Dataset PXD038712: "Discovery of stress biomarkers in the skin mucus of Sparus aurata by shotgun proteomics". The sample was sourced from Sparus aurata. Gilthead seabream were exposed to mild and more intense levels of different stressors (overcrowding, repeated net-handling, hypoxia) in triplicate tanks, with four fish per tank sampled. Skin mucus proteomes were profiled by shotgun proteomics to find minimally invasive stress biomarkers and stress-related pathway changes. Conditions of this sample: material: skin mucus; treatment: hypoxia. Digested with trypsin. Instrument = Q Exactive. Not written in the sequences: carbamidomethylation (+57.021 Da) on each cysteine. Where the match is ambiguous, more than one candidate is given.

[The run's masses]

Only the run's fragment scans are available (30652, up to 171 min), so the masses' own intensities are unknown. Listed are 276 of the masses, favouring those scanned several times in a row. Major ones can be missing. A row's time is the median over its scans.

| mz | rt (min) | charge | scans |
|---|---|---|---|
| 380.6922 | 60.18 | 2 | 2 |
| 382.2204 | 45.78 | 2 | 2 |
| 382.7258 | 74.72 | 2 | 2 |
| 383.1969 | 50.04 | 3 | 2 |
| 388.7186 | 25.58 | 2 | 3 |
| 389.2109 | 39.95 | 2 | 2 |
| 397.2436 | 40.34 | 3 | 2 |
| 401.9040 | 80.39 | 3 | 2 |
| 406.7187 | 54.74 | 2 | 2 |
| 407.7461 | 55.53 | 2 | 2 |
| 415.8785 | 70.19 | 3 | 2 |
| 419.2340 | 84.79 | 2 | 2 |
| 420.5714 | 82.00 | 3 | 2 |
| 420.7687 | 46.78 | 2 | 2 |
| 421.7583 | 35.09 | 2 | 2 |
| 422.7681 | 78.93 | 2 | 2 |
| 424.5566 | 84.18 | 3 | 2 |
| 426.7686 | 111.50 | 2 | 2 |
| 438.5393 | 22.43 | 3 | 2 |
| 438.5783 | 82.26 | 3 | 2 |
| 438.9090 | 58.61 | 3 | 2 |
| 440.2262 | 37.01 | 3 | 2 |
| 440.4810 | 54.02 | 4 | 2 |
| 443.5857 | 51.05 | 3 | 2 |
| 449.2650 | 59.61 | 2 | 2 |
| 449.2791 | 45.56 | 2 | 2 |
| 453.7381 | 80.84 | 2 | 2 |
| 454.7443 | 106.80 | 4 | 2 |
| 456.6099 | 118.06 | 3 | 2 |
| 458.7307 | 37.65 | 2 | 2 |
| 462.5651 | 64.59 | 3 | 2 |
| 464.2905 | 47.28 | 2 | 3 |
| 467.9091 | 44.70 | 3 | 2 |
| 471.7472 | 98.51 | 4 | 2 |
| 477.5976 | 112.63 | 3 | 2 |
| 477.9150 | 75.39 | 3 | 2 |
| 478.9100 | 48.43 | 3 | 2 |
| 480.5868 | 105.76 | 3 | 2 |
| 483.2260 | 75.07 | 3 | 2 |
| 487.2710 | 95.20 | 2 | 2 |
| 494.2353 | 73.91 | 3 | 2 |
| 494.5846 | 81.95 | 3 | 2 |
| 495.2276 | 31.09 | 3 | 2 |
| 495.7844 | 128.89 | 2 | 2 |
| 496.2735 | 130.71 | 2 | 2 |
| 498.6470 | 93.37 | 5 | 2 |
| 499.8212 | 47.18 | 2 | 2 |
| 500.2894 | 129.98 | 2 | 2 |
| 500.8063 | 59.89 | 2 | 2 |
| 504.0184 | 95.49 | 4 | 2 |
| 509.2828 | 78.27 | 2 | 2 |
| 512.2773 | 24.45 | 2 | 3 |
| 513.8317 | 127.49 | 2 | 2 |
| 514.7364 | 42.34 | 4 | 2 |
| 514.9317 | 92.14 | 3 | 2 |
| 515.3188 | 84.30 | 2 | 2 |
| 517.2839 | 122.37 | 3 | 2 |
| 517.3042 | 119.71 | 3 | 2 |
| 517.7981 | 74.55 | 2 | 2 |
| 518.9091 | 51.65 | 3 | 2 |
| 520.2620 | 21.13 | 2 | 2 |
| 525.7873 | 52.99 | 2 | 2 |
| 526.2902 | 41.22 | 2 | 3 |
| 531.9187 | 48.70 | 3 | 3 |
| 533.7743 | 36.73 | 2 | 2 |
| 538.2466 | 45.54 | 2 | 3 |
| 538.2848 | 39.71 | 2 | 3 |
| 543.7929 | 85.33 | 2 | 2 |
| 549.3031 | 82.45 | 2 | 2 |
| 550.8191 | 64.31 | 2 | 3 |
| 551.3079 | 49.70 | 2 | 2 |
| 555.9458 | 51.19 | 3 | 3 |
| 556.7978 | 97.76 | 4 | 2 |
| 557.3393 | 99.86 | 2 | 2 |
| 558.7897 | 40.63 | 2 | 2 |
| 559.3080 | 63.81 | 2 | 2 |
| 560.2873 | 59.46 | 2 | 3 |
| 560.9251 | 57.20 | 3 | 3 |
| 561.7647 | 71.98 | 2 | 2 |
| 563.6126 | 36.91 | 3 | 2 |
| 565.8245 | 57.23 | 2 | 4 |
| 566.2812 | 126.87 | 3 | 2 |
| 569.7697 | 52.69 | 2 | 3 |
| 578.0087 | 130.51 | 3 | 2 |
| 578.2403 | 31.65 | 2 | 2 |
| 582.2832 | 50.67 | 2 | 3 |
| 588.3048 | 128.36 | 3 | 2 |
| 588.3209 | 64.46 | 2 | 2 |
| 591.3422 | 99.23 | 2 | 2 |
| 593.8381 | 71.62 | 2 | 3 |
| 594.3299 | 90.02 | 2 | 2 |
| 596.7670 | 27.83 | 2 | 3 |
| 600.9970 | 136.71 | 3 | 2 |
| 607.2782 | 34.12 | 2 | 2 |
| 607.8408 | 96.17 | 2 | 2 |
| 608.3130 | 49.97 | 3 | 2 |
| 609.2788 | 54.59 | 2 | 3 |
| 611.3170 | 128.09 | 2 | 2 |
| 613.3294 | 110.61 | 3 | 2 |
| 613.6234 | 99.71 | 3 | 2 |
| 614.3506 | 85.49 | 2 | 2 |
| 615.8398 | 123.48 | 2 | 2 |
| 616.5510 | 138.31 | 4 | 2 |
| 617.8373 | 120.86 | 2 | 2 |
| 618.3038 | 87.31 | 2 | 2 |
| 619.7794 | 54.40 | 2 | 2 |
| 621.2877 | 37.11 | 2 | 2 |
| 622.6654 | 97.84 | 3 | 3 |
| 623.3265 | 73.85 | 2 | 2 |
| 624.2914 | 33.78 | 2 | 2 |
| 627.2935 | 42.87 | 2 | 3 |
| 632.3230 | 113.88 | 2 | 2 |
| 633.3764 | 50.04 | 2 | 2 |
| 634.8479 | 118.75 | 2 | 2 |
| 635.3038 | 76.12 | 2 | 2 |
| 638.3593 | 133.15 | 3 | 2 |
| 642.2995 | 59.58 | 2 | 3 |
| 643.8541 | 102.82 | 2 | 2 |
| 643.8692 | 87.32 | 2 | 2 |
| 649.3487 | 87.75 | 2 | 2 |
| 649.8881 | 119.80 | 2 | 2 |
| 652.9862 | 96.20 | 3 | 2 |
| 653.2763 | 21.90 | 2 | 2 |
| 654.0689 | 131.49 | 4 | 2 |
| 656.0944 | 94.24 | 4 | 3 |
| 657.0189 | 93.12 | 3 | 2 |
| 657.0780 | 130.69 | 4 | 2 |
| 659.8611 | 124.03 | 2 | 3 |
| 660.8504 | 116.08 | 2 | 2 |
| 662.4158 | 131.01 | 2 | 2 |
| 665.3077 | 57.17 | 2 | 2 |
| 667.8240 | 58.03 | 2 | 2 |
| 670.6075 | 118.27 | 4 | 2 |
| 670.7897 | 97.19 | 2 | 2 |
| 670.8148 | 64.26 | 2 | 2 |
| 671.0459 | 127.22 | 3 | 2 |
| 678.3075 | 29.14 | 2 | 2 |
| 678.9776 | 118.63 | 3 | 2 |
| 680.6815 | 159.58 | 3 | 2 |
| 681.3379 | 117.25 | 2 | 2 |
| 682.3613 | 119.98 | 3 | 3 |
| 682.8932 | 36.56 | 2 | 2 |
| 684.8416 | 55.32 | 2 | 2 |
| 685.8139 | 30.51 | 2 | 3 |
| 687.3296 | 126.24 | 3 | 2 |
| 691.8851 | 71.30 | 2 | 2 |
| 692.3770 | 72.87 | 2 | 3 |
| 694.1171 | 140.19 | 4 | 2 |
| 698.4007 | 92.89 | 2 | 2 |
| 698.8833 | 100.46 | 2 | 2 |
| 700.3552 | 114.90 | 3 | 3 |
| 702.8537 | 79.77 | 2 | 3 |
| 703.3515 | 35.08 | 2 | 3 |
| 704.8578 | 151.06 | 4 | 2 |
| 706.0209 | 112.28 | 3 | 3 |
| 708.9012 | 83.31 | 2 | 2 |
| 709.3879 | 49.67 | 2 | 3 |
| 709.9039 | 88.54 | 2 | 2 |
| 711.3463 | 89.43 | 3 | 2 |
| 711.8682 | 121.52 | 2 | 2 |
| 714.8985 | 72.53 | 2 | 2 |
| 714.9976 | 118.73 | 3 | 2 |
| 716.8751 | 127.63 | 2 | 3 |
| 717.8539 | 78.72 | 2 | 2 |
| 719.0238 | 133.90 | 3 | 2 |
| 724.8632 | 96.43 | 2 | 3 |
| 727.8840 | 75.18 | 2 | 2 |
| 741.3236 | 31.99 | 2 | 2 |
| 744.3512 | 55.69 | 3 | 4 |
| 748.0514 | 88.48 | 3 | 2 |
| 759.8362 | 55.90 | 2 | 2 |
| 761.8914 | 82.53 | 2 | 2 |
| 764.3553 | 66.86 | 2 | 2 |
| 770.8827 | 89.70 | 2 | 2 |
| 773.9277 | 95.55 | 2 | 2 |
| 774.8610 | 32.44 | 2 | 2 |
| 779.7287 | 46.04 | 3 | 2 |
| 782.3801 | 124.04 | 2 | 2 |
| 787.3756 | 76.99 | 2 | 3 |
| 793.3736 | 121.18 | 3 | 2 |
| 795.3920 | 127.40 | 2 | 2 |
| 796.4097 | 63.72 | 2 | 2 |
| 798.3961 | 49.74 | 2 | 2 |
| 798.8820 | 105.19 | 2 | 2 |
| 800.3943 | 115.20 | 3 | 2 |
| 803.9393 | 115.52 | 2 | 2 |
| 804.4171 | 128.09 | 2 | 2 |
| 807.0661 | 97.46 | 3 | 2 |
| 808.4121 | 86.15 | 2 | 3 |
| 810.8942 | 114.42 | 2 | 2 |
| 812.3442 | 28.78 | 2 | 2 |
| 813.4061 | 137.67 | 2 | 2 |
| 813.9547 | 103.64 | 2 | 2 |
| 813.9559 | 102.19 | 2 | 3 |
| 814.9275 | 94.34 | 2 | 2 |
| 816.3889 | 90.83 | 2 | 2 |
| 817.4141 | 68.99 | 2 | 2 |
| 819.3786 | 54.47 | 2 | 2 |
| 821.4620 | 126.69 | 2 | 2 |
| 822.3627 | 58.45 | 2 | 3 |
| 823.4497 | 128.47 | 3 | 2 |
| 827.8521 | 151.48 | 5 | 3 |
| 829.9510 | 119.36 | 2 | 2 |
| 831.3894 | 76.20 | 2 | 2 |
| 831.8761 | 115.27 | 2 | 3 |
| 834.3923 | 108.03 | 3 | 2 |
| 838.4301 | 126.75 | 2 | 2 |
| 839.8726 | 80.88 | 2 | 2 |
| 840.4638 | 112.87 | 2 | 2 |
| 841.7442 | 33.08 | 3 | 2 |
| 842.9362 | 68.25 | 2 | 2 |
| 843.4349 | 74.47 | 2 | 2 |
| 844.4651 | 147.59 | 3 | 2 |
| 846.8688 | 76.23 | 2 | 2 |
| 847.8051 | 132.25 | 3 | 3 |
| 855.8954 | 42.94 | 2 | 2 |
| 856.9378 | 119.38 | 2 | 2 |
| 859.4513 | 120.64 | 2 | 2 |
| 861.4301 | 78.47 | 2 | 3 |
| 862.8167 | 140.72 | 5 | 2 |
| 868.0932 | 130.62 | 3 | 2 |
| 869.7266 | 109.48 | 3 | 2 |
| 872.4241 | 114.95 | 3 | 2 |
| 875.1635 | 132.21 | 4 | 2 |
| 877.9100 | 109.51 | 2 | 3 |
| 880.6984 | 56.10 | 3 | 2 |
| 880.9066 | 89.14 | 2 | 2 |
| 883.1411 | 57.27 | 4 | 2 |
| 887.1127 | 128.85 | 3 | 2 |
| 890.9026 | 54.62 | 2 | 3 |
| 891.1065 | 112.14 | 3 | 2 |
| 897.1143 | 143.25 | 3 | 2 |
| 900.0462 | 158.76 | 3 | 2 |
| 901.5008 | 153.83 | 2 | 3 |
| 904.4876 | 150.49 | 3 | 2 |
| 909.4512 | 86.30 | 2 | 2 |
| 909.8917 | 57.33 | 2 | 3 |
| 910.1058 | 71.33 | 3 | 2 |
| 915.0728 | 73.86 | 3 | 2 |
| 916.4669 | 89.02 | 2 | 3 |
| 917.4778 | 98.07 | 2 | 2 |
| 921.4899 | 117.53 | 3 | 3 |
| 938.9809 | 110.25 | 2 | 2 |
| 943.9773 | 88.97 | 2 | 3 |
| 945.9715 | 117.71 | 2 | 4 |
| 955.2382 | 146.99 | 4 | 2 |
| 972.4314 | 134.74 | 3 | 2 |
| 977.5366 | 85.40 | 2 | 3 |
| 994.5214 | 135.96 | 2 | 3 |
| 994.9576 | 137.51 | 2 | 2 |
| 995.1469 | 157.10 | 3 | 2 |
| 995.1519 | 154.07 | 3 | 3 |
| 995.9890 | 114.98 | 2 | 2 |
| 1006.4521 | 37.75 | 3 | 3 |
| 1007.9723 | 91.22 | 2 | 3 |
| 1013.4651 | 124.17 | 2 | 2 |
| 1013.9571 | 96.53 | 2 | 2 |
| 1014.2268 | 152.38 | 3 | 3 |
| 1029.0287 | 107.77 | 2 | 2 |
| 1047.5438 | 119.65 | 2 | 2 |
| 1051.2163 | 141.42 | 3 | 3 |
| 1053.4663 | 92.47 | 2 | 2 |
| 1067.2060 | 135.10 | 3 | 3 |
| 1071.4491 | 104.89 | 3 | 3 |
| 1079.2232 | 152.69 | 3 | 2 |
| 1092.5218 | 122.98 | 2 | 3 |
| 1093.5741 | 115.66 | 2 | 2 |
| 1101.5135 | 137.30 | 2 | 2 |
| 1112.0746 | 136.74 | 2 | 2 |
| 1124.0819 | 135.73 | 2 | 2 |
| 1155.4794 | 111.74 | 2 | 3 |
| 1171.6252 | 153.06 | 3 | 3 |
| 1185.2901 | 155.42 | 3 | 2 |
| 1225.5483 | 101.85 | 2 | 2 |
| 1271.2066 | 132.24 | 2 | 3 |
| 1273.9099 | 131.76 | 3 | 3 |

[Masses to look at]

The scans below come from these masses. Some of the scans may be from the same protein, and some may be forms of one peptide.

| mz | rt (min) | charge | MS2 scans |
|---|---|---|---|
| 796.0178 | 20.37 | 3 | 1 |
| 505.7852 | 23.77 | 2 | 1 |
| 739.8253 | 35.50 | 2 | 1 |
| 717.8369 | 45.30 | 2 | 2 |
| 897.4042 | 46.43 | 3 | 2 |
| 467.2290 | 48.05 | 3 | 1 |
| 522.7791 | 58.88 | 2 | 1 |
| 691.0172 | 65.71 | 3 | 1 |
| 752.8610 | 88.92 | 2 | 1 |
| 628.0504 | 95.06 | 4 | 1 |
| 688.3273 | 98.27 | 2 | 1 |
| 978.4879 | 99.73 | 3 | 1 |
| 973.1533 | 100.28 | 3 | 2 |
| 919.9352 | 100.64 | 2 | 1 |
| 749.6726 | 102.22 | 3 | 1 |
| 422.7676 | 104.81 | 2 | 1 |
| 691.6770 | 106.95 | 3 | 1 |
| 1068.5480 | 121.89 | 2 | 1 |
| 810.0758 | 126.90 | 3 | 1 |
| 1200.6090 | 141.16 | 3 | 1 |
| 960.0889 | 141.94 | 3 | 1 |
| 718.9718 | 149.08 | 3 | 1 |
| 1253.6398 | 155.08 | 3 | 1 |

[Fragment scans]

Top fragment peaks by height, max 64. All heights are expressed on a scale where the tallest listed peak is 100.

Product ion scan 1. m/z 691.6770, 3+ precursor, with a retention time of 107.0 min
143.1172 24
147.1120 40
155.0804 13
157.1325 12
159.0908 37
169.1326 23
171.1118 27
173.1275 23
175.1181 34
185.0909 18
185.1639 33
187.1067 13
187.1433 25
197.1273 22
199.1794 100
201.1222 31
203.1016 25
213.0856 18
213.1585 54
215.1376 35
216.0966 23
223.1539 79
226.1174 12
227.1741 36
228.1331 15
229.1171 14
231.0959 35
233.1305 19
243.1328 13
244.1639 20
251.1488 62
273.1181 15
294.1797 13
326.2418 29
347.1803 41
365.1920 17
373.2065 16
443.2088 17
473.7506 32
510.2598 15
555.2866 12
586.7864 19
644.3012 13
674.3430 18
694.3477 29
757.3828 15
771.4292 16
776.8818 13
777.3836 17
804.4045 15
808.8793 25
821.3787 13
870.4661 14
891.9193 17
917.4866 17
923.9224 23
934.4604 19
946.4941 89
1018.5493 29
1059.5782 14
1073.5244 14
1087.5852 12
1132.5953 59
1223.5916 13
Likeliest peptide: ILTETEVDTHLM[+15.9949]ALAERD (0.90)
Fragment matches: {"a2": 199.1794, "b2": 227.1741, "y2-NH3": 273.1181, "y10^2": 586.7864, "y11^2": 644.3012, "y6": 674.3430, "y7-CH4SO": 757.3828, "y14-CH4SO^2": 776.8818, "y14-CH4SO^2 M+1": 777.3836, "y14^2": 808.8793, "y7": 821.3787, "y8-CH4SO": 870.4661, "y16-CH4SO^2": 891.9193, "y16^2": 923.9224, "y8": 934.4604, "y11-CH4SO": 1223.5916}

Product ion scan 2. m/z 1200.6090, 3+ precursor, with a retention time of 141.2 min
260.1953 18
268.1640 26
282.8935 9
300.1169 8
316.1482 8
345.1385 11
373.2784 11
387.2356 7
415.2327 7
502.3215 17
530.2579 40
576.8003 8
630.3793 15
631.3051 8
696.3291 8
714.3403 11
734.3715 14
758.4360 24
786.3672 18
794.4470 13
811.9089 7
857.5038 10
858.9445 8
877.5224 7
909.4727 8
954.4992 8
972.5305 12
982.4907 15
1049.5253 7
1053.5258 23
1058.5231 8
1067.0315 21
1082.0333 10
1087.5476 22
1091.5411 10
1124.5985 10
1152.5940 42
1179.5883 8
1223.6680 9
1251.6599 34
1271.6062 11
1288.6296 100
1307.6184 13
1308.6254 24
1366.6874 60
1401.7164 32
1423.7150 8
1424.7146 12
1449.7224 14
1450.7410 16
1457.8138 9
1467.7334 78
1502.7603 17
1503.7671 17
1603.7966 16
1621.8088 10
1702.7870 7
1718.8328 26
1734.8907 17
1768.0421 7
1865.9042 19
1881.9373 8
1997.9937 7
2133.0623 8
Likeliest peptide: ASGEIDGRPVAVVDTPGLFDTTLSNDDVQQELLK (0.99)
Fragment matches: {"y2": 260.1953, "internal PVA": 268.1640, "internal VDT": 316.1482, "b4": 345.1385, "y3": 373.2784, "internal PGLF": 415.2327, "y4": 502.3215, "internal PGLFD": 530.2579, "b12^2": 576.8003, "y5": 630.3793, "internal PGLFDT": 631.3051, "b15^2": 734.3715, "y6": 758.4360, "b8": 786.3672, "y7": 857.5038, "b18-H2O^2": 858.9445, "a10": 954.4992, "y8": 972.5305, "b10": 982.4907, "b21^2": 1049.5253, "b11": 1053.5258, "y19-NH3^2": 1058.5231, "y19^2": 1067.0315, "y9": 1087.5476, "a12": 1124.5985, "b12": 1152.5940, "a13": 1223.6680, "b13": 1251.6599, "y11-NH3": 1271.6062, "y11": 1288.6296, "b14": 1366.6874, "y12": 1401.7164, "b15-H2O": 1449.7224, "b15": 1467.7334, "y13": 1502.7603, "y13 M+1": 1503.7671, "y14": 1603.7966, "b17": 1621.8088, "y15": 1718.8328, "b18": 1734.8907, "y16": 1865.9042, "y19": 2133.0623}

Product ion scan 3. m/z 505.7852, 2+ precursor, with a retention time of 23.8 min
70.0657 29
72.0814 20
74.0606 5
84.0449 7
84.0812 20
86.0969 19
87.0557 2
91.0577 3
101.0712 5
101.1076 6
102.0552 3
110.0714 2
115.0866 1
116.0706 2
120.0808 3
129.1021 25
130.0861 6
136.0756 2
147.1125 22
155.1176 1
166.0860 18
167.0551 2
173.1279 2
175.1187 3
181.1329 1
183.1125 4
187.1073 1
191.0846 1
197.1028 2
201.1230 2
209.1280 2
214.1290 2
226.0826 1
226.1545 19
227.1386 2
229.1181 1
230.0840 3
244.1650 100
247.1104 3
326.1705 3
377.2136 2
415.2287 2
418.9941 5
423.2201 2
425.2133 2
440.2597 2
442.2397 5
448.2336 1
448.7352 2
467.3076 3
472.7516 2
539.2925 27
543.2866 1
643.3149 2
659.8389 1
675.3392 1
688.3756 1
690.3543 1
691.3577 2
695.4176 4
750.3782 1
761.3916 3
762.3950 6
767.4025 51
Likeliest peptide: LDGRPIDPK (0.95)
Fragment matches: {"immonium P": 70.0657, "immonium K-NH3": 84.0812, "immonium L/I": 86.0969, "immonium K": 101.1076, "y1-H2O": 129.1021, "y1-NH3": 130.0861, "y1": 147.1125, "a2": 201.1230, "internal GR": 214.1290, "y2-H2O": 226.1545, "y2-NH3": 227.1386, "b2": 229.1181, "y2": 244.1650, "internal PID": 326.1705, "internal PIDP": 423.2201, "b4-NH3": 425.2133, "b4": 442.2397, "b5": 539.2925, "b7-NH3": 750.3782, "b7": 767.4025}

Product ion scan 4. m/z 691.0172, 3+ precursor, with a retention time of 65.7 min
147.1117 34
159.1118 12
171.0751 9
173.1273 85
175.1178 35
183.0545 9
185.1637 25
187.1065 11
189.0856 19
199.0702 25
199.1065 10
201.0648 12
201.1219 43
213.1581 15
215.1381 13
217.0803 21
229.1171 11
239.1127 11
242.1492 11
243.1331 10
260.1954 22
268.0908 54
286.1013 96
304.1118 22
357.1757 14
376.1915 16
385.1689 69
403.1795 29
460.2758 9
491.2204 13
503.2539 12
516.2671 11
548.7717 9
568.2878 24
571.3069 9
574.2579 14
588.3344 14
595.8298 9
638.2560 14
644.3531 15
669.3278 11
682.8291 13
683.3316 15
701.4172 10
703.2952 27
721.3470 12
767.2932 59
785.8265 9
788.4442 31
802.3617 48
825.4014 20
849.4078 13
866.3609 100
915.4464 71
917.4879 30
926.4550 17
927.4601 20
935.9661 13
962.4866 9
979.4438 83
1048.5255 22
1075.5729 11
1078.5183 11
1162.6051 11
Likeliest peptide: TVTHKEEPTMESLQAEIK (0.99)
Fragment matches: {"y1": 147.1117, "a2": 173.1273, "b2": 201.1219, "y2": 260.1954, "y4": 460.2758, "b9-H2O^2": 503.2539, "y5-NH3": 571.3069, "y5": 588.3344, "y6": 701.4172, "y7": 788.4442, "b7": 825.4014, "y8": 917.4879, "y16-NH3^2": 927.4601, "y16^2": 935.9661, "y9": 1048.5255}

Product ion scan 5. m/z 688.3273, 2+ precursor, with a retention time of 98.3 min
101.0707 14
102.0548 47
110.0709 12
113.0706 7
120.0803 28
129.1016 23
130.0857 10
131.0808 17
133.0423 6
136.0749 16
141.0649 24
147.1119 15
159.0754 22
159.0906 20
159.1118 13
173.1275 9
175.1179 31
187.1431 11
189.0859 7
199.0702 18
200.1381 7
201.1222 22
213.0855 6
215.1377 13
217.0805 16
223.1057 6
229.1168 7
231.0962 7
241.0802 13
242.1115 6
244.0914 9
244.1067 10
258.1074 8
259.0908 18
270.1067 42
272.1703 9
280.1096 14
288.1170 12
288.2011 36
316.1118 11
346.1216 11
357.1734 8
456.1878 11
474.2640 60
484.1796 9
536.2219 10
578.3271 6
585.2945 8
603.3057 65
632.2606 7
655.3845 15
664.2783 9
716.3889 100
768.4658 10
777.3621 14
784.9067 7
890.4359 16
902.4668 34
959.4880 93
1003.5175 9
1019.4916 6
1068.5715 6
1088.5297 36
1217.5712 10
Likeliest peptide: ASEEGWLEGELR (0.99)
Fragment matches: {"immonium E": 102.0548, "a2": 131.0808, "b2-H2O": 141.0649, "b2": 159.0754, "immonium W": 159.0906, "y1": 175.1179, "internal SE-CO": 189.0859, "internal SE-H2O": 199.0702, "internal SE": 217.0805, "internal EE-CO": 231.0962, "internal EE-H2O": 241.0802, "internal GW": 244.1067, "internal EE": 259.0908, "b3-H2O": 270.1067, "b3": 288.1170, "y2": 288.2011, "internal EEG": 316.1118, "internal SEE": 346.1216, "y4": 474.2640, "y5-H2O": 585.2945, "y5": 603.3057, "y6": 716.3889, "y7": 902.4668, "y8": 959.4880, "y9": 1088.5297, "y10": 1217.5712}

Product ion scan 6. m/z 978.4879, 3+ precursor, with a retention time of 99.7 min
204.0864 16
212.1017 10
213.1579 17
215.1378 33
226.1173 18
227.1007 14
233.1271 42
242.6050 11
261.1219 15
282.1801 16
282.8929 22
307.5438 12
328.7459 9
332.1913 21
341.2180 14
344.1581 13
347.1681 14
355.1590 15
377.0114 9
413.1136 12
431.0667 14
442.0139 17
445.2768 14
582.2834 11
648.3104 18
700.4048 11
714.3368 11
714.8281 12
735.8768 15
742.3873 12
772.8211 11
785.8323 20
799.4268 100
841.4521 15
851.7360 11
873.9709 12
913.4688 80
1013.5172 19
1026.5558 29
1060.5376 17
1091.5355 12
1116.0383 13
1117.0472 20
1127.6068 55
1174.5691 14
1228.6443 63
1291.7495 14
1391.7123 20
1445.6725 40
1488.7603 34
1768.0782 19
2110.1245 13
Likeliest peptide: IVQTYHVNM[+15.9949]AGTNPYTTINPQEINAK (0.99)
Fragment matches: {"internal NP": 212.1017, "b2": 213.1579, "internal TI": 215.1378, "internal PQ": 226.1173, "internal PY-CO": 233.1271, "internal PY": 261.1219, "y3": 332.1913, "b3": 341.2180, "internal PQE": 355.1590, "y4": 445.2768, "internal PQEIN": 582.2834, "b13-H2O^2": 714.3368, "b13-NH3^2": 714.8281, "y13-H2O^2": 735.8768, "b6": 742.3873, "y7": 799.4268, "b7": 841.4521, "y8": 913.4688, "y9": 1026.5558, "y10": 1127.6068, "y11": 1228.6443, "y12": 1391.7123, "b13": 1445.6725, "y13": 1488.7603}

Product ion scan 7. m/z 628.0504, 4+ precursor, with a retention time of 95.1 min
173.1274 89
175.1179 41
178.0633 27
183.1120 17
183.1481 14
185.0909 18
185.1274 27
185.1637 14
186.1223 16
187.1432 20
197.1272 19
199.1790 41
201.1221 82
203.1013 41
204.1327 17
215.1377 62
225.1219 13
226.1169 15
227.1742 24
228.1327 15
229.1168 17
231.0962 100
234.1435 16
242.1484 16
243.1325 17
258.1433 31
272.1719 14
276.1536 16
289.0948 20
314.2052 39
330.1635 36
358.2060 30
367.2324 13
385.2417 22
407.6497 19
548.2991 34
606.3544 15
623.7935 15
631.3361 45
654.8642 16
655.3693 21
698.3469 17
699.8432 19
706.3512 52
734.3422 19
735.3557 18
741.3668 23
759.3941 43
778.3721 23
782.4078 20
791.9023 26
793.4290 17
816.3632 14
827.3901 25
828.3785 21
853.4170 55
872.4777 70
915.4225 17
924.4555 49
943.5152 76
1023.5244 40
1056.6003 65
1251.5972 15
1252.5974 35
Likeliest peptide: CQEMGAHLAILSNKEEHDAVEK (0.90)
Fragment matches: {"y2-H2O": 258.1433, "y2": 276.1536, "b2": 289.0948, "b7^2": 407.6497, "precursor-NH3^4": 623.7935, "y6": 698.3469, "y12^2": 699.8432, "y14^2": 791.9023, "y7": 827.3901}

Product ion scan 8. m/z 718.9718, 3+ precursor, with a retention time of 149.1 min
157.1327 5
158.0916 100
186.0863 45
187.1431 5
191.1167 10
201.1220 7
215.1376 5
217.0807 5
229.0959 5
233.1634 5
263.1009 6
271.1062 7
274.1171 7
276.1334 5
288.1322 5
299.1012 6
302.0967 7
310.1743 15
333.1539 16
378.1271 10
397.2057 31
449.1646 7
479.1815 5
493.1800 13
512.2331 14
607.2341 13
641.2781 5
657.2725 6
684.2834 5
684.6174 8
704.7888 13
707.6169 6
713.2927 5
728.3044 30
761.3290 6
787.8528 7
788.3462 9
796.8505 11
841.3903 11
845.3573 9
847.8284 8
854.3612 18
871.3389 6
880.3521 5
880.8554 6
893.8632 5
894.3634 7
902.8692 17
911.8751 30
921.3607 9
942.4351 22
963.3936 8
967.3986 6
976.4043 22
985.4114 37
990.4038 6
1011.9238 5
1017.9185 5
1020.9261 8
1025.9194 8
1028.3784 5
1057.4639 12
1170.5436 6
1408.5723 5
Likeliest peptide: NAFDDAIAELDTLSEDSYK and a calcium ion in place of two protons (+37.947 Da), position not fixed by the fragments (0.90)
Fragment matches: {"a2": 158.0916, "b2": 186.0863, "internal TL-CO": 187.1431, "internal LS": 201.1220, "internal TL": 215.1376, "internal DT": 217.0807, "internal FD": 263.1009, "internal DDA": 302.0967, "y2": 310.1743, "b3": 333.1539, "internal FDD": 378.1271, "y3": 397.2057, "internal AFDD": 449.1646, "y4": 512.2331, "y5": 641.2781, "y17^3": 657.2725, "y12^2": 704.7888, "precursor-NH3^3": 713.2927, "y6": 728.3044, "y13^2": 761.3290, "y14^2": 796.8505, "y7": 841.3903, "y15-H2O^2": 845.3573, "y15^2": 854.3612, "y16-H2O^2": 902.8692, "y16^2": 911.8751, "y8": 942.4351, "y17-H2O^2": 976.4043, "y17^2": 985.4114, "y18-H2O^2": 1011.9238, "y18^2": 1020.9261, "y9": 1057.4639, "y10": 1170.5436, "y12": 1408.5723}

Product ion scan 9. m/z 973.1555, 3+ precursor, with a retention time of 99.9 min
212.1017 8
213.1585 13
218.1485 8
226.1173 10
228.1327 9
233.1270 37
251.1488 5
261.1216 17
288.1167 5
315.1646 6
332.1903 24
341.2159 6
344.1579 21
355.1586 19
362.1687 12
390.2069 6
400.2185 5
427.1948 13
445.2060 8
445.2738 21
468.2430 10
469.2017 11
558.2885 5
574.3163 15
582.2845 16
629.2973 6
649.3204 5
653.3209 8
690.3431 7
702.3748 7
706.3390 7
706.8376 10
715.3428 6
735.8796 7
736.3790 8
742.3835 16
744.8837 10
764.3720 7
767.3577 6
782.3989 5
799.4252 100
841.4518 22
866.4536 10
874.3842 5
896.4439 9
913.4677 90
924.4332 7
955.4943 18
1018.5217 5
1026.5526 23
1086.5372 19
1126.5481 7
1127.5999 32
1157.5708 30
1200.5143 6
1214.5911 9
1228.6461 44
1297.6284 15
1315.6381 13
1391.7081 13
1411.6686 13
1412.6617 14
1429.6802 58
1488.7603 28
Relative to scan 6, this peptide measures about 16.00 Da lighter. Recurring here: scan 6's y4, y7, y8, y9, y10, y11, y12 and y13. Moved by the same mass: that scan's b13 to 1429.6802.
Likeliest peptide: IVQTYHVNMAGTNPYTTINPQEINAK (0.99)
Fragment matches: {"internal NP": 212.1017, "b2": 213.1585, "y2": 218.1485, "internal PQ": 226.1173, "internal VQ": 228.1327, "internal PY-CO": 233.1270, "internal PY": 261.1216, "y3-NH3": 315.1646, "y3": 332.1903, "b3": 341.2159, "internal PYT-H2O": 344.1579, "internal PQE": 355.1586, "internal PYT": 362.1687, "y7^2": 400.2185, "y4": 445.2738, "internal PQEI": 468.2430, "internal NPQE": 469.2017, "y5": 574.3163, "internal PQEIN": 582.2845, "b12-H2O^2": 649.3204, "internal PQEINA": 653.3209, "internal PYTTIN": 690.3431, "y6": 702.3748, "b13-H2O^2": 706.3390, "b13-NH3^2": 706.8376, "b13^2": 715.3428, "y13-H2O^2": 735.8796, "y13-H2O^2 M+1": 736.3790, "b6": 742.3835, "y13^2": 744.8837, "y7-NH3": 782.3989, "y7": 799.4252, "b7": 841.4518, "y8-NH3": 896.4439, "y8": 913.4677, "b8": 955.4943, "y9": 1026.5526, "b9": 1086.5372, "y10": 1127.5999, "b10": 1157.5708, "b11": 1214.5911, "y11": 1228.6461, "b12-H2O": 1297.6284, "b12": 1315.6381, "y12": 1391.7081, "b13-H2O": 1411.6686, "b13-NH3": 1412.6617, "b13": 1429.6802, "y13": 1488.7603}

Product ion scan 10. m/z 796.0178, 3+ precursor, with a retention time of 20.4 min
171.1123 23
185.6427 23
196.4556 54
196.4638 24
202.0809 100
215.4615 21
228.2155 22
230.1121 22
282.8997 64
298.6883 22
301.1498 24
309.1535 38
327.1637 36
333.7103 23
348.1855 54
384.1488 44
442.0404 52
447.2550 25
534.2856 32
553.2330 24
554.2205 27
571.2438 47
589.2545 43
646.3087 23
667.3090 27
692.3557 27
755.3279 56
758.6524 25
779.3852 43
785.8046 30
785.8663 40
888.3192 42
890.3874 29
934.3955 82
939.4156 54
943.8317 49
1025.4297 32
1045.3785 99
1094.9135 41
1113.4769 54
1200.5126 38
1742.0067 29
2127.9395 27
Likeliest peptide: QTNGSTPSPTQSSSSCSSASVSNK (0.90)
Fragment matches: {"b2": 230.1121, "internal VSN": 301.1498, "internal PTQ-H2O": 309.1535, "internal PTQ": 327.1637, "y3": 348.1855, "b4-NH3": 384.1488, "y4": 447.2550, "y5": 534.2856, "b6-H2O": 571.2438, "b6": 589.2545, "y7": 692.3557, "b8-H2O": 755.3279, "y8": 779.3852, "y18-H2O^2": 890.3874, "y9": 939.4156, "y11": 1113.4769, "y12": 1200.5126}

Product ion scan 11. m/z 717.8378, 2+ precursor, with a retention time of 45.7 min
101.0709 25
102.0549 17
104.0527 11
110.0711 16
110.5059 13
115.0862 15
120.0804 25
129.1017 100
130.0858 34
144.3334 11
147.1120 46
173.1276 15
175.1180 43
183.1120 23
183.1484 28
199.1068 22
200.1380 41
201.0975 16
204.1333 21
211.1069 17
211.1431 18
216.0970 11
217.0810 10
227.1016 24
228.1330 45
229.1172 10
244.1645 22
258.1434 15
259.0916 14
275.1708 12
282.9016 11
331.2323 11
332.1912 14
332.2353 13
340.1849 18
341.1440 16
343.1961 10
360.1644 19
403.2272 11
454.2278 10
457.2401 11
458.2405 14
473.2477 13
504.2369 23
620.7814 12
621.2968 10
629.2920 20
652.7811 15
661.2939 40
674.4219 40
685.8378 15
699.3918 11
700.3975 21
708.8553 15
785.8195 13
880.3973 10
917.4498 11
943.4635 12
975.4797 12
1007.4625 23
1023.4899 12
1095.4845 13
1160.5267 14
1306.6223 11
Likeliest peptide: LPENTMQAM[+15.9949]QQK (0.90); LPENTM[+15.9949]QAMQQK (0.05)
Fragment matches under the best match: {"immonium Q": 101.0709, "immonium E": 102.0549, "immonium M": 104.0527, "y1-H2O": 129.1017, "y1-NH3": 130.0858, "y1": 147.1120, "a2": 183.1484, "b2": 211.1431, "y2-NH3": 258.1434, "y2": 275.1708, "b3": 340.1849, "internal PEN": 341.1440, "y3": 403.2272, "b4": 454.2278, "y5": 621.2968, "y11-CH4SO^2": 629.2920, "y11-NH3^2": 652.7811, "y11^2": 661.2939, "precursor-CH4SO^2": 685.8378, "y7": 880.3973, "y8-CH4SO": 917.4498, "y9": 1095.4845, "y10-CH4SO": 1160.5267}

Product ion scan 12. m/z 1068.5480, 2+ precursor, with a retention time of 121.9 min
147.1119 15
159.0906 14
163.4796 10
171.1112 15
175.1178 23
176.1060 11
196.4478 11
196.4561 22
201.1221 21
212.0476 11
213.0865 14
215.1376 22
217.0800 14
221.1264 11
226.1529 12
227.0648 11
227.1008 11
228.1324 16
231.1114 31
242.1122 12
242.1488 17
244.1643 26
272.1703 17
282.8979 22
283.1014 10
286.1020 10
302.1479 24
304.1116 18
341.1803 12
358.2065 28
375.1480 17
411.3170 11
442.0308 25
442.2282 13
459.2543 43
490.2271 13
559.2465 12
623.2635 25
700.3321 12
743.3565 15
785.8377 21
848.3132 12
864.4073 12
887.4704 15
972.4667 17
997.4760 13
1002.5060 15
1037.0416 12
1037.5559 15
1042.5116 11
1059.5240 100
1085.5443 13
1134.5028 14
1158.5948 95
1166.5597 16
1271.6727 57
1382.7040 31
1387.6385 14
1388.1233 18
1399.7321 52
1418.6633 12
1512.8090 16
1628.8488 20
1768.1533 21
Likeliest peptide: no reliable match

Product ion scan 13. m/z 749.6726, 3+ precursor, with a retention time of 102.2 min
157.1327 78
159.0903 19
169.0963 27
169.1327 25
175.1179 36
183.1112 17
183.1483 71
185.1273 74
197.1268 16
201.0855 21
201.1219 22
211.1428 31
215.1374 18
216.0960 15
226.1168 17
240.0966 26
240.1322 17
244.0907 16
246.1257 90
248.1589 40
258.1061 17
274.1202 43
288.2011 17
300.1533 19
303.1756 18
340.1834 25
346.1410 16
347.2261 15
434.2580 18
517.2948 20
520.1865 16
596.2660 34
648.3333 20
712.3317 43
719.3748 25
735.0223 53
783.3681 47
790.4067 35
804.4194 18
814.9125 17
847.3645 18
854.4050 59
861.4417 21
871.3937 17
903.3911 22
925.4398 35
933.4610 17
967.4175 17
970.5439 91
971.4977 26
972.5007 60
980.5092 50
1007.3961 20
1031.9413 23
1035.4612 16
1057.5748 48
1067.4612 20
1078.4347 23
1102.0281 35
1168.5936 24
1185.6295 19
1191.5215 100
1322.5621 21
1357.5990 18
Likeliest peptide: LAEQAERYDDMAAAMM[+15.9949]SVTK (0.65); LAEQAERYDDMAAAM[+15.9949]MSVTK (0.35)
Fragment matches under the best match: {"a2": 157.1327, "b2": 185.1273, "y2": 248.1589, "internal MAA": 274.1202, "y3": 347.2261, "y4": 434.2580, "y5-CH4SO": 517.2948, "b10^2": 596.2660, "y6-CH4SO": 648.3333, "y6": 712.3317, "y7-CH4SO": 719.3748, "y7": 783.3681, "y8-CH4SO": 790.4067, "y8": 854.4050, "y9-CH4SO": 861.4417, "y16-CH4SO^2": 871.3937, "y16^2": 903.3911, "y9": 925.4398, "y17^2": 967.4175, "y18^2": 1031.9413, "y19-CH4SO^2": 1035.4612, "y19^2": 1067.4612, "b10": 1191.5215, "b11": 1322.5621}

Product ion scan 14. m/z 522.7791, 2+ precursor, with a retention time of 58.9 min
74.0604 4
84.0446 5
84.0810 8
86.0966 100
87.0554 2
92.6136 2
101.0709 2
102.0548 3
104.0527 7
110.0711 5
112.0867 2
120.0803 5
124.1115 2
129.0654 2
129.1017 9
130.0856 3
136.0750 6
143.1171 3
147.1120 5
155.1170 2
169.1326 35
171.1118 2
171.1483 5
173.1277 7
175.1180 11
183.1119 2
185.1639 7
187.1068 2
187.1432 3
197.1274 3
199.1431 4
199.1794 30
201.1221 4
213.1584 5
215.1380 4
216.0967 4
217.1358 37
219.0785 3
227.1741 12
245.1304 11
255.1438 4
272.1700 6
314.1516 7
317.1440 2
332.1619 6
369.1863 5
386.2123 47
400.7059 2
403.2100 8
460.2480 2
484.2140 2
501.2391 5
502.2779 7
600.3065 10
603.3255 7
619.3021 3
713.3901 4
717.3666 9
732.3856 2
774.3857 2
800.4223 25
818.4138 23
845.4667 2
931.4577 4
Likeliest peptide: IMSIVDPNR (0.98)
Fragment matches: {"immonium L/I": 86.0966, "immonium N": 87.0554, "immonium M": 104.0527, "immonium R-NH3": 112.0867, "internal SI-CO": 173.1277, "y1": 175.1180, "internal SI-H2O": 183.1119, "internal IV-CO": 185.1639, "internal SI": 201.1221, "internal IV": 213.1584, "a2": 217.1358, "internal MS": 219.0785, "b2": 245.1304, "b3-H2O": 314.1516, "b3": 332.1619, "y3-NH3": 369.1863, "y3": 386.2123, "y4-NH3": 484.2140, "y4": 501.2391, "y5": 600.3065, "y6": 713.3901, "y7": 800.4223, "y8": 931.4577}
Looks chimeric with: LLTNTVMPR (2+, m/z 522.80): b2 227.1741, y2 272.1700, y3 403.2100, y4 502.2779, y5 603.3255, y6 717.3666, y7 818.4138

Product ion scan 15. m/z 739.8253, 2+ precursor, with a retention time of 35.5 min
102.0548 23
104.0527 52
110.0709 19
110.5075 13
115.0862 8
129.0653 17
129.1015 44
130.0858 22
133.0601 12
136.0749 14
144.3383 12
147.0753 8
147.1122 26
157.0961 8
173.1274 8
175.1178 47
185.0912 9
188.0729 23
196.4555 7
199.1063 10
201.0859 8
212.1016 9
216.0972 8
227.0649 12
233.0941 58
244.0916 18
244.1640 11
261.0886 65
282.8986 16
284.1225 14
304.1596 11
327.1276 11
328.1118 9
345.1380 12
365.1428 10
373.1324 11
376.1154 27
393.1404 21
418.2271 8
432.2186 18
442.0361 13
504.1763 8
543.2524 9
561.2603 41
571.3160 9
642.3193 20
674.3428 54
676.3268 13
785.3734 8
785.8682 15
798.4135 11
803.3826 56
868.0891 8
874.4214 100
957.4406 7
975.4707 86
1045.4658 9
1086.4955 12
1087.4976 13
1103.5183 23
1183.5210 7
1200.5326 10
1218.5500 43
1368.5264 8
Likeliest peptide: MEDQTAEIEQER (0.99)
Fragment matches: {"immonium E": 102.0548, "immonium M": 104.0527, "y1": 175.1178, "internal AE": 201.0859, "internal DQ-CO": 216.0972, "a2": 233.0941, "internal DQ": 244.0916, "b2": 261.0886, "y2": 304.1596, "internal DQT-H2O": 327.1276, "internal DQT": 345.1380, "internal EDQ": 373.1324, "b3": 376.1154, "y3": 432.2186, "b4": 504.1763, "y4-H2O": 543.2524, "y4": 561.2603, "y5": 674.3428, "y6-H2O": 785.3734, "y6": 803.3826, "y7": 874.4214, "y8": 975.4707, "y9-NH3": 1086.4955, "y9-NH3 M+1": 1087.4976, "y9": 1103.5183, "y10-H2O": 1200.5326, "y10": 1218.5500}

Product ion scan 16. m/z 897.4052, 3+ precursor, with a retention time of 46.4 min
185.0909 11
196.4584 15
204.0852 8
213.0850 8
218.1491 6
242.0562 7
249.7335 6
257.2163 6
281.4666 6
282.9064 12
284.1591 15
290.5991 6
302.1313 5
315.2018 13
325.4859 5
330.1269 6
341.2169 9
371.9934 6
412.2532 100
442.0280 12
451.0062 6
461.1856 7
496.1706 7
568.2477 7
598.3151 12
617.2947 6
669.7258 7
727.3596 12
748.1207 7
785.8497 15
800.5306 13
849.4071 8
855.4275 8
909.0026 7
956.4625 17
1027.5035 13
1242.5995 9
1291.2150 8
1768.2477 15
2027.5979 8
Likeliest peptide: TTEEAEAEAAGGETTNTATQEGEPPAK (0.90)
Fragment matches: {"b2-H2O": 185.0909, "y2": 218.1491, "y3": 315.2018, "internal EEA": 330.1269, "y4": 412.2532, "b4": 461.1856, "y6": 598.3151, "y7": 727.3596, "y8": 855.4275, "y9": 956.4625, "y10": 1027.5035, "y12": 1242.5995}

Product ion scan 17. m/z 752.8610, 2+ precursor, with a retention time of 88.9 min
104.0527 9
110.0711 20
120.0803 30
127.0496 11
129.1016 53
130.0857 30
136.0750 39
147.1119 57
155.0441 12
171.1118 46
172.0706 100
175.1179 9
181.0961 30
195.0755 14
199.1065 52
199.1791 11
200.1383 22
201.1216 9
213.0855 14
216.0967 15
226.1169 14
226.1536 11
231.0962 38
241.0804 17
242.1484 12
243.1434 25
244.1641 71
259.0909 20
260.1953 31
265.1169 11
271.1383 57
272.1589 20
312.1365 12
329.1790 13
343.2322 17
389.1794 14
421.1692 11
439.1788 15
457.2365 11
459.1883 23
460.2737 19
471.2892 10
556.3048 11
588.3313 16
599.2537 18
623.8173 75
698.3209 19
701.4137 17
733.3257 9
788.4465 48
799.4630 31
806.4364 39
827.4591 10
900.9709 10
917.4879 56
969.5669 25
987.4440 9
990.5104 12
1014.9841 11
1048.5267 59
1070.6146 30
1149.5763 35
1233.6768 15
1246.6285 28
Against scan 4, this peptide measures about 566.32 Da lighter. Recurring here: that scan's y1, y2, y4, y5, y6, y7, y8 and y9.
Likeliest peptide: EEPTMESLQAEIK (0.99)
Fragment matches: {"immonium M": 104.0527, "y1-H2O": 129.1016, "y1-NH3": 130.0857, "y1": 147.1119, "a2": 231.0962, "b2-H2O": 241.0804, "b2": 259.0909, "y2": 260.1953, "internal SLQ": 329.1790, "b4-H2O": 439.1788, "internal EPTM": 459.1883, "y4": 460.2737, "y5": 588.3313, "y11^2": 623.8173, "y6": 701.4137, "y7": 788.4465, "y8": 917.4879, "y9": 1048.5267, "y10": 1149.5763, "y11": 1246.6285}
Looks chimeric with: GNVYTGISQIQVPK (2+, m/z 752.41): b2 172.0706, y2 244.1641, b3 271.1383, y3 343.2322, y4 471.2892, y7 799.4630, y9 969.5669, y10 1070.6146, y11 1233.6768

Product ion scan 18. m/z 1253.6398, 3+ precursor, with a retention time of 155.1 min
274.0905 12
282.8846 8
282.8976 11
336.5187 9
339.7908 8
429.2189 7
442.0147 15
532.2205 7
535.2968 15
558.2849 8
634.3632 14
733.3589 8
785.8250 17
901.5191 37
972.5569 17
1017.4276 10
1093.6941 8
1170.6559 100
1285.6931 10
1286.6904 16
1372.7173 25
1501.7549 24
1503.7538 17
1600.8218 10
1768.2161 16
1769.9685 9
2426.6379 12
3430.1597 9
Likeliest peptide: TIQNTFSSPVNDFTMILFTVESDPTAPAVVNFVR as its M+1 isotope (0.90)
Fragment matches: {"y4": 535.2968, "b5": 558.2849, "y5": 634.3632, "y8": 901.5191, "y9": 972.5569, "y11": 1170.6559, "y12": 1285.6931, "y12 M+1": 1286.6904, "y13": 1372.7173, "y14": 1501.7549, "y15": 1600.8218}

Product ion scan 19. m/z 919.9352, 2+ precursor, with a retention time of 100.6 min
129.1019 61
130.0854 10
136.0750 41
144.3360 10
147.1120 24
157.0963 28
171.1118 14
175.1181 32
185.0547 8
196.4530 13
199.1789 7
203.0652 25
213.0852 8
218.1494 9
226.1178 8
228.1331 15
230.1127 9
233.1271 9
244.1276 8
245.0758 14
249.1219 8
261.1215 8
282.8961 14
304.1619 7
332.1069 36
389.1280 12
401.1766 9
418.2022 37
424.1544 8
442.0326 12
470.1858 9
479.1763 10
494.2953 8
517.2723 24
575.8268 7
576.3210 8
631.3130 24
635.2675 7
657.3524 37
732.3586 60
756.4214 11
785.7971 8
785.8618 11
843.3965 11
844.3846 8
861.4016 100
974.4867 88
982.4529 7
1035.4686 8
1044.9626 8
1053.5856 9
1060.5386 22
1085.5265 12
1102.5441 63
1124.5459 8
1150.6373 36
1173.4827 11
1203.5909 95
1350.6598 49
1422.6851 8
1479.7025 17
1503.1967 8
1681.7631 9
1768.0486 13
Likeliest peptide: unassigned

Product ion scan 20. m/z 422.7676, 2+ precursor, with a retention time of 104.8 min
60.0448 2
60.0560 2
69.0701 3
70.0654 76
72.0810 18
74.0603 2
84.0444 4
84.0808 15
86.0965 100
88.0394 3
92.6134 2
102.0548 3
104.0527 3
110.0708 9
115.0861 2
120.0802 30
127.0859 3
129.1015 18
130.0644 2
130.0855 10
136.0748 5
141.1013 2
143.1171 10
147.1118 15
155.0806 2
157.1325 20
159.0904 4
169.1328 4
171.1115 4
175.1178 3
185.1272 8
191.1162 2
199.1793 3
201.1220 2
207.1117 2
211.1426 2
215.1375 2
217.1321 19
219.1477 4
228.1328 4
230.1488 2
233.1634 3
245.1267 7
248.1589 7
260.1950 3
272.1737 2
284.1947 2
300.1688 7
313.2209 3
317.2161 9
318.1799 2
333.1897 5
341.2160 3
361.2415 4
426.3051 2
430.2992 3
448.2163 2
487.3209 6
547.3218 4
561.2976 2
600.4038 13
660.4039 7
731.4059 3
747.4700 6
Likeliest peptide: PFLGIGLK (0.90)
Fragment matches: {"immonium P": 70.0654, "immonium K-NH3": 84.0808, "immonium L/I": 86.0965, "immonium F": 120.0802, "y1-H2O": 129.1015, "y1-NH3": 130.0855, "internal LG-CO": 143.1171, "y1": 147.1118, "internal LG": 171.1115, "a2": 217.1321, "internal GIG": 228.1328, "b2": 245.1267, "y2": 260.1950, "internal LGI": 284.1947, "y3": 317.2161, "internal FLG": 318.1799, "internal LGIG": 341.2160, "y4": 430.2992, "y5": 487.3209, "y6": 600.4038, "y7": 747.4700}

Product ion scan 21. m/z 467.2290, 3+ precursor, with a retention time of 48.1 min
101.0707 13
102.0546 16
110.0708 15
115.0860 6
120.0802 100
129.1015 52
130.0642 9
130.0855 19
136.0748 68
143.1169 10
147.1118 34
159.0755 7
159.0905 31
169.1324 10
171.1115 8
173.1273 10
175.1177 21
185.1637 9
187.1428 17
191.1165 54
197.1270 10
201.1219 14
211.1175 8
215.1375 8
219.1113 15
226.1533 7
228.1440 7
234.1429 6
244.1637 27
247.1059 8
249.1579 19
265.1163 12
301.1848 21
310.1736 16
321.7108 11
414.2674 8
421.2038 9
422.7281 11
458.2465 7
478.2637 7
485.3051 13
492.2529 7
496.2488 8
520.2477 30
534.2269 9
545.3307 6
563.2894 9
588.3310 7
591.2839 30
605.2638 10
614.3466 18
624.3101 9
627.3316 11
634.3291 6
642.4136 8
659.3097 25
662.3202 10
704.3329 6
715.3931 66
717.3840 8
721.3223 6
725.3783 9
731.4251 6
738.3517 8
Likeliest peptide: ARYEAANWQYK (0.99)
Fragment matches: {"immonium Q": 101.0707, "immonium E": 102.0546, "y1-H2O": 129.1015, "y1-NH3": 130.0855, "immonium Y": 136.0748, "y1": 147.1118, "immonium W": 159.0905, "b2-NH3": 211.1175, "b2": 228.1440, "y2": 310.1736, "y3-NH3": 421.2038, "a4": 492.2529, "b4": 520.2477, "a5": 563.2894, "b5": 591.2839, "y4": 624.3101, "a6": 634.3291, "b6": 662.3202, "y5-NH3": 721.3223, "y5": 738.3517}

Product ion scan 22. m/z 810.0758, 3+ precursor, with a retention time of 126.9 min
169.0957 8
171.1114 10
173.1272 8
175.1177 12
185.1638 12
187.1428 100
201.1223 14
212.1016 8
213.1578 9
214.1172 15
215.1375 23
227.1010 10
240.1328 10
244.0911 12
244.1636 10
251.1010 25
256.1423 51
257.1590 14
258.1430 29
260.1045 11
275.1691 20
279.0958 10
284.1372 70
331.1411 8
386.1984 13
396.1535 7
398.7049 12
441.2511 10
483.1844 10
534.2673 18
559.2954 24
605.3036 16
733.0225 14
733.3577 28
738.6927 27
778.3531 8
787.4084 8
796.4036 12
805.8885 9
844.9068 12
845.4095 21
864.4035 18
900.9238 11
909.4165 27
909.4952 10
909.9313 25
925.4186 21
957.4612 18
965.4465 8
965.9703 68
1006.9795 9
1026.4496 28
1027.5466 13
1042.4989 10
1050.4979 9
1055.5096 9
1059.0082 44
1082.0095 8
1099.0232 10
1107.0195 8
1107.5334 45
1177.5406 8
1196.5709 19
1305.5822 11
Likeliest peptide: TIPWLENRLPENTMQAMQQK (0.99)
Fragment matches: {"a2": 187.1428, "b2": 215.1375, "internal PE": 227.1010, "internal EN": 244.0911, "internal PW-CO": 256.1423, "y2-H2O": 257.1590, "y2-NH3": 258.1430, "internal MQ": 260.1045, "y2": 275.1691, "internal PW": 284.1372, "internal MQA": 331.1411, "y3-NH3": 386.1984, "y4": 534.2673, "y5": 605.3036, "y6": 733.3577, "y18^3": 738.6927, "internal PWLENR": 796.4036, "y14^2": 844.9068, "y14^2 M+1": 845.4095, "y7": 864.4035, "y16-NH3^2": 957.4612, "y8": 965.4465, "y16^2": 965.9703, "y17-NH3^2": 1050.4979, "y17^2": 1059.0082, "y18-NH3^2": 1099.0232, "y18^2": 1107.5334, "y11": 1305.5822}

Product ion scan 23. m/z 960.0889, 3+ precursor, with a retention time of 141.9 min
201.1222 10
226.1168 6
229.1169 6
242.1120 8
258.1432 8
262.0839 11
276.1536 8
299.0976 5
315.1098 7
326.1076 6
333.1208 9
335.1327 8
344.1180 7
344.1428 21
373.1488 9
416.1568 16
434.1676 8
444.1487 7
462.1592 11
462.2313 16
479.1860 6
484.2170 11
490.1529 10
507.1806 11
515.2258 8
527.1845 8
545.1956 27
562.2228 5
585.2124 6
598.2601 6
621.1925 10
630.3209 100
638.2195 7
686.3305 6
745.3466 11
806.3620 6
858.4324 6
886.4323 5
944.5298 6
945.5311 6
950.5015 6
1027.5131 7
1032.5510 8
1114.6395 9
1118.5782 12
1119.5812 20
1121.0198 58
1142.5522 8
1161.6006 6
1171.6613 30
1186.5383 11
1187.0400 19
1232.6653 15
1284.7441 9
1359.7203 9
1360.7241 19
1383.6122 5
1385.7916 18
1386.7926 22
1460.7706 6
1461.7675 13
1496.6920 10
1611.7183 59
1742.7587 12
Likeliest peptide: not identified

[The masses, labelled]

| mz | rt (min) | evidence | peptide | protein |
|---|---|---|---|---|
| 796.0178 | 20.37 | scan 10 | QTNGSTPSPTQSSSSCSSASVSNK | NUP50 |
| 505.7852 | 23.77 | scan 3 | LDGRPIDPK | HNRNPAB |
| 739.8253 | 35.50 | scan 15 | MEDQTAEIEQER | AIG1-type G domain-containing protein (A0A671UBE0) |
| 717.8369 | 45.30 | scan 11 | LPENTMQAM[+15.9949]QQK (site uncertain) | ACTN1 |
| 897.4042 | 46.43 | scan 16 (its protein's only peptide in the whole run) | TTEEAEAEAAGGETTNTATQEGEPPAK | PPIE (rests on one peptide) |
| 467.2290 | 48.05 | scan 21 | ARYEAANWQYK | Proteasome subunit alpha type (A0A671VIW7) |
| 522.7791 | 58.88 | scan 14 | IMSIVDPNR | ACTN1 |
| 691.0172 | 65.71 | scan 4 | TVTHKEEPTMESLQAEIK | sh3d21 |
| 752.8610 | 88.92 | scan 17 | EEPTMESLQAEIK | sh3d21 |
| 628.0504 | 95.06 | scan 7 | CQEMGAHLAILSNKEEHDAVEK | cldc1 |
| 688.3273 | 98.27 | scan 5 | ASEEGWLEGELR | sh3d21 |
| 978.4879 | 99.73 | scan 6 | IVQTYHVNM[+15.9949]AGTNPYTTINPQEINAK | ACTN1 |
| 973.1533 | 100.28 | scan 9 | IVQTYHVNMAGTNPYTTINPQEINAK | ACTN1 |
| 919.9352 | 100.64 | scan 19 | unknown | - |
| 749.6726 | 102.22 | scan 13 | LAEQAERYDDMAAAMM[+15.9949]SVTK (site uncertain) | Tyrosine 3-monooxygenase/tryptophan 5-monooxygenase activation protein, beta polypeptide like (A0A671V5M6) |
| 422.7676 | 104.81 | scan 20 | PFLGIGLK | - |
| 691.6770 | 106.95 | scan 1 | ILTETEVDTHLM[+15.9949]ALAERD | Proteasome subunit alpha type (A0A671VIW7) |
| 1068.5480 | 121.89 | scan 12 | unknown | - |
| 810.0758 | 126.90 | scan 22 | TIPWLENRLPENTMQAMQQK | ACTN1 |
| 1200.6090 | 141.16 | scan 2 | ASGEIDGRPVAVVDTPGLFDTTLSNDDVQQELLK | AIG1-type G domain-containing protein (A0A671UBE0) |
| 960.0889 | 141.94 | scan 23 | unknown | - |
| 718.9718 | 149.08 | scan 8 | NAFDDAIAELDTLSEDSYK + a calcium ion in place of two protons (+37.947 Da) (site open) | Tyrosine 3-monooxygenase/tryptophan 5-monooxygenase activation protein, beta polypeptide like (A0A671V5M6) |
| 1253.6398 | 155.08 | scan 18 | TIQNTFSSPVNDFTMILFTVESDPTAPAVVNFVR as its M+1 isotope | a variant or close relative of AIG1-type G domain-containing protein (A0A671UDH9) |

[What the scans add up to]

- Scans 1 and 21: 2 peptides of Proteasome subunit alpha type (LOC115573545, A0A671VIW7). These scans cover residues 94-104 and 237-254 of its 254 residues.
- Scans 2 and 15: 2 peptides of AIG1-type G domain-containing protein (A0A671UBE0). These scans cover residues 533-566 and 730-741 of its 998 residues.
- Scans 4, 5 and 17: 3 peptides of SH3 domain containing 21 (sh3d21, A0A671XET6). These scans cover residues 31-42 and 432-449 of its 494 residues.
- Scans 6, 9, 11, 14 and 22: 4 peptides of Actinin, alpha 1 (ACTN1, A0A671YEA6). These scans cover residues 293-312, 578-603 and 817-825 of its 914 residues.
- Scans 8 and 13: 2 peptides of Tyrosine 3-monooxygenase/tryptophan 5-monooxygenase activation protein, beta polypeptide like (LOC115567184, A0A671V5M6). These scans cover residues 15-34 and 198-216 of its 248 residues.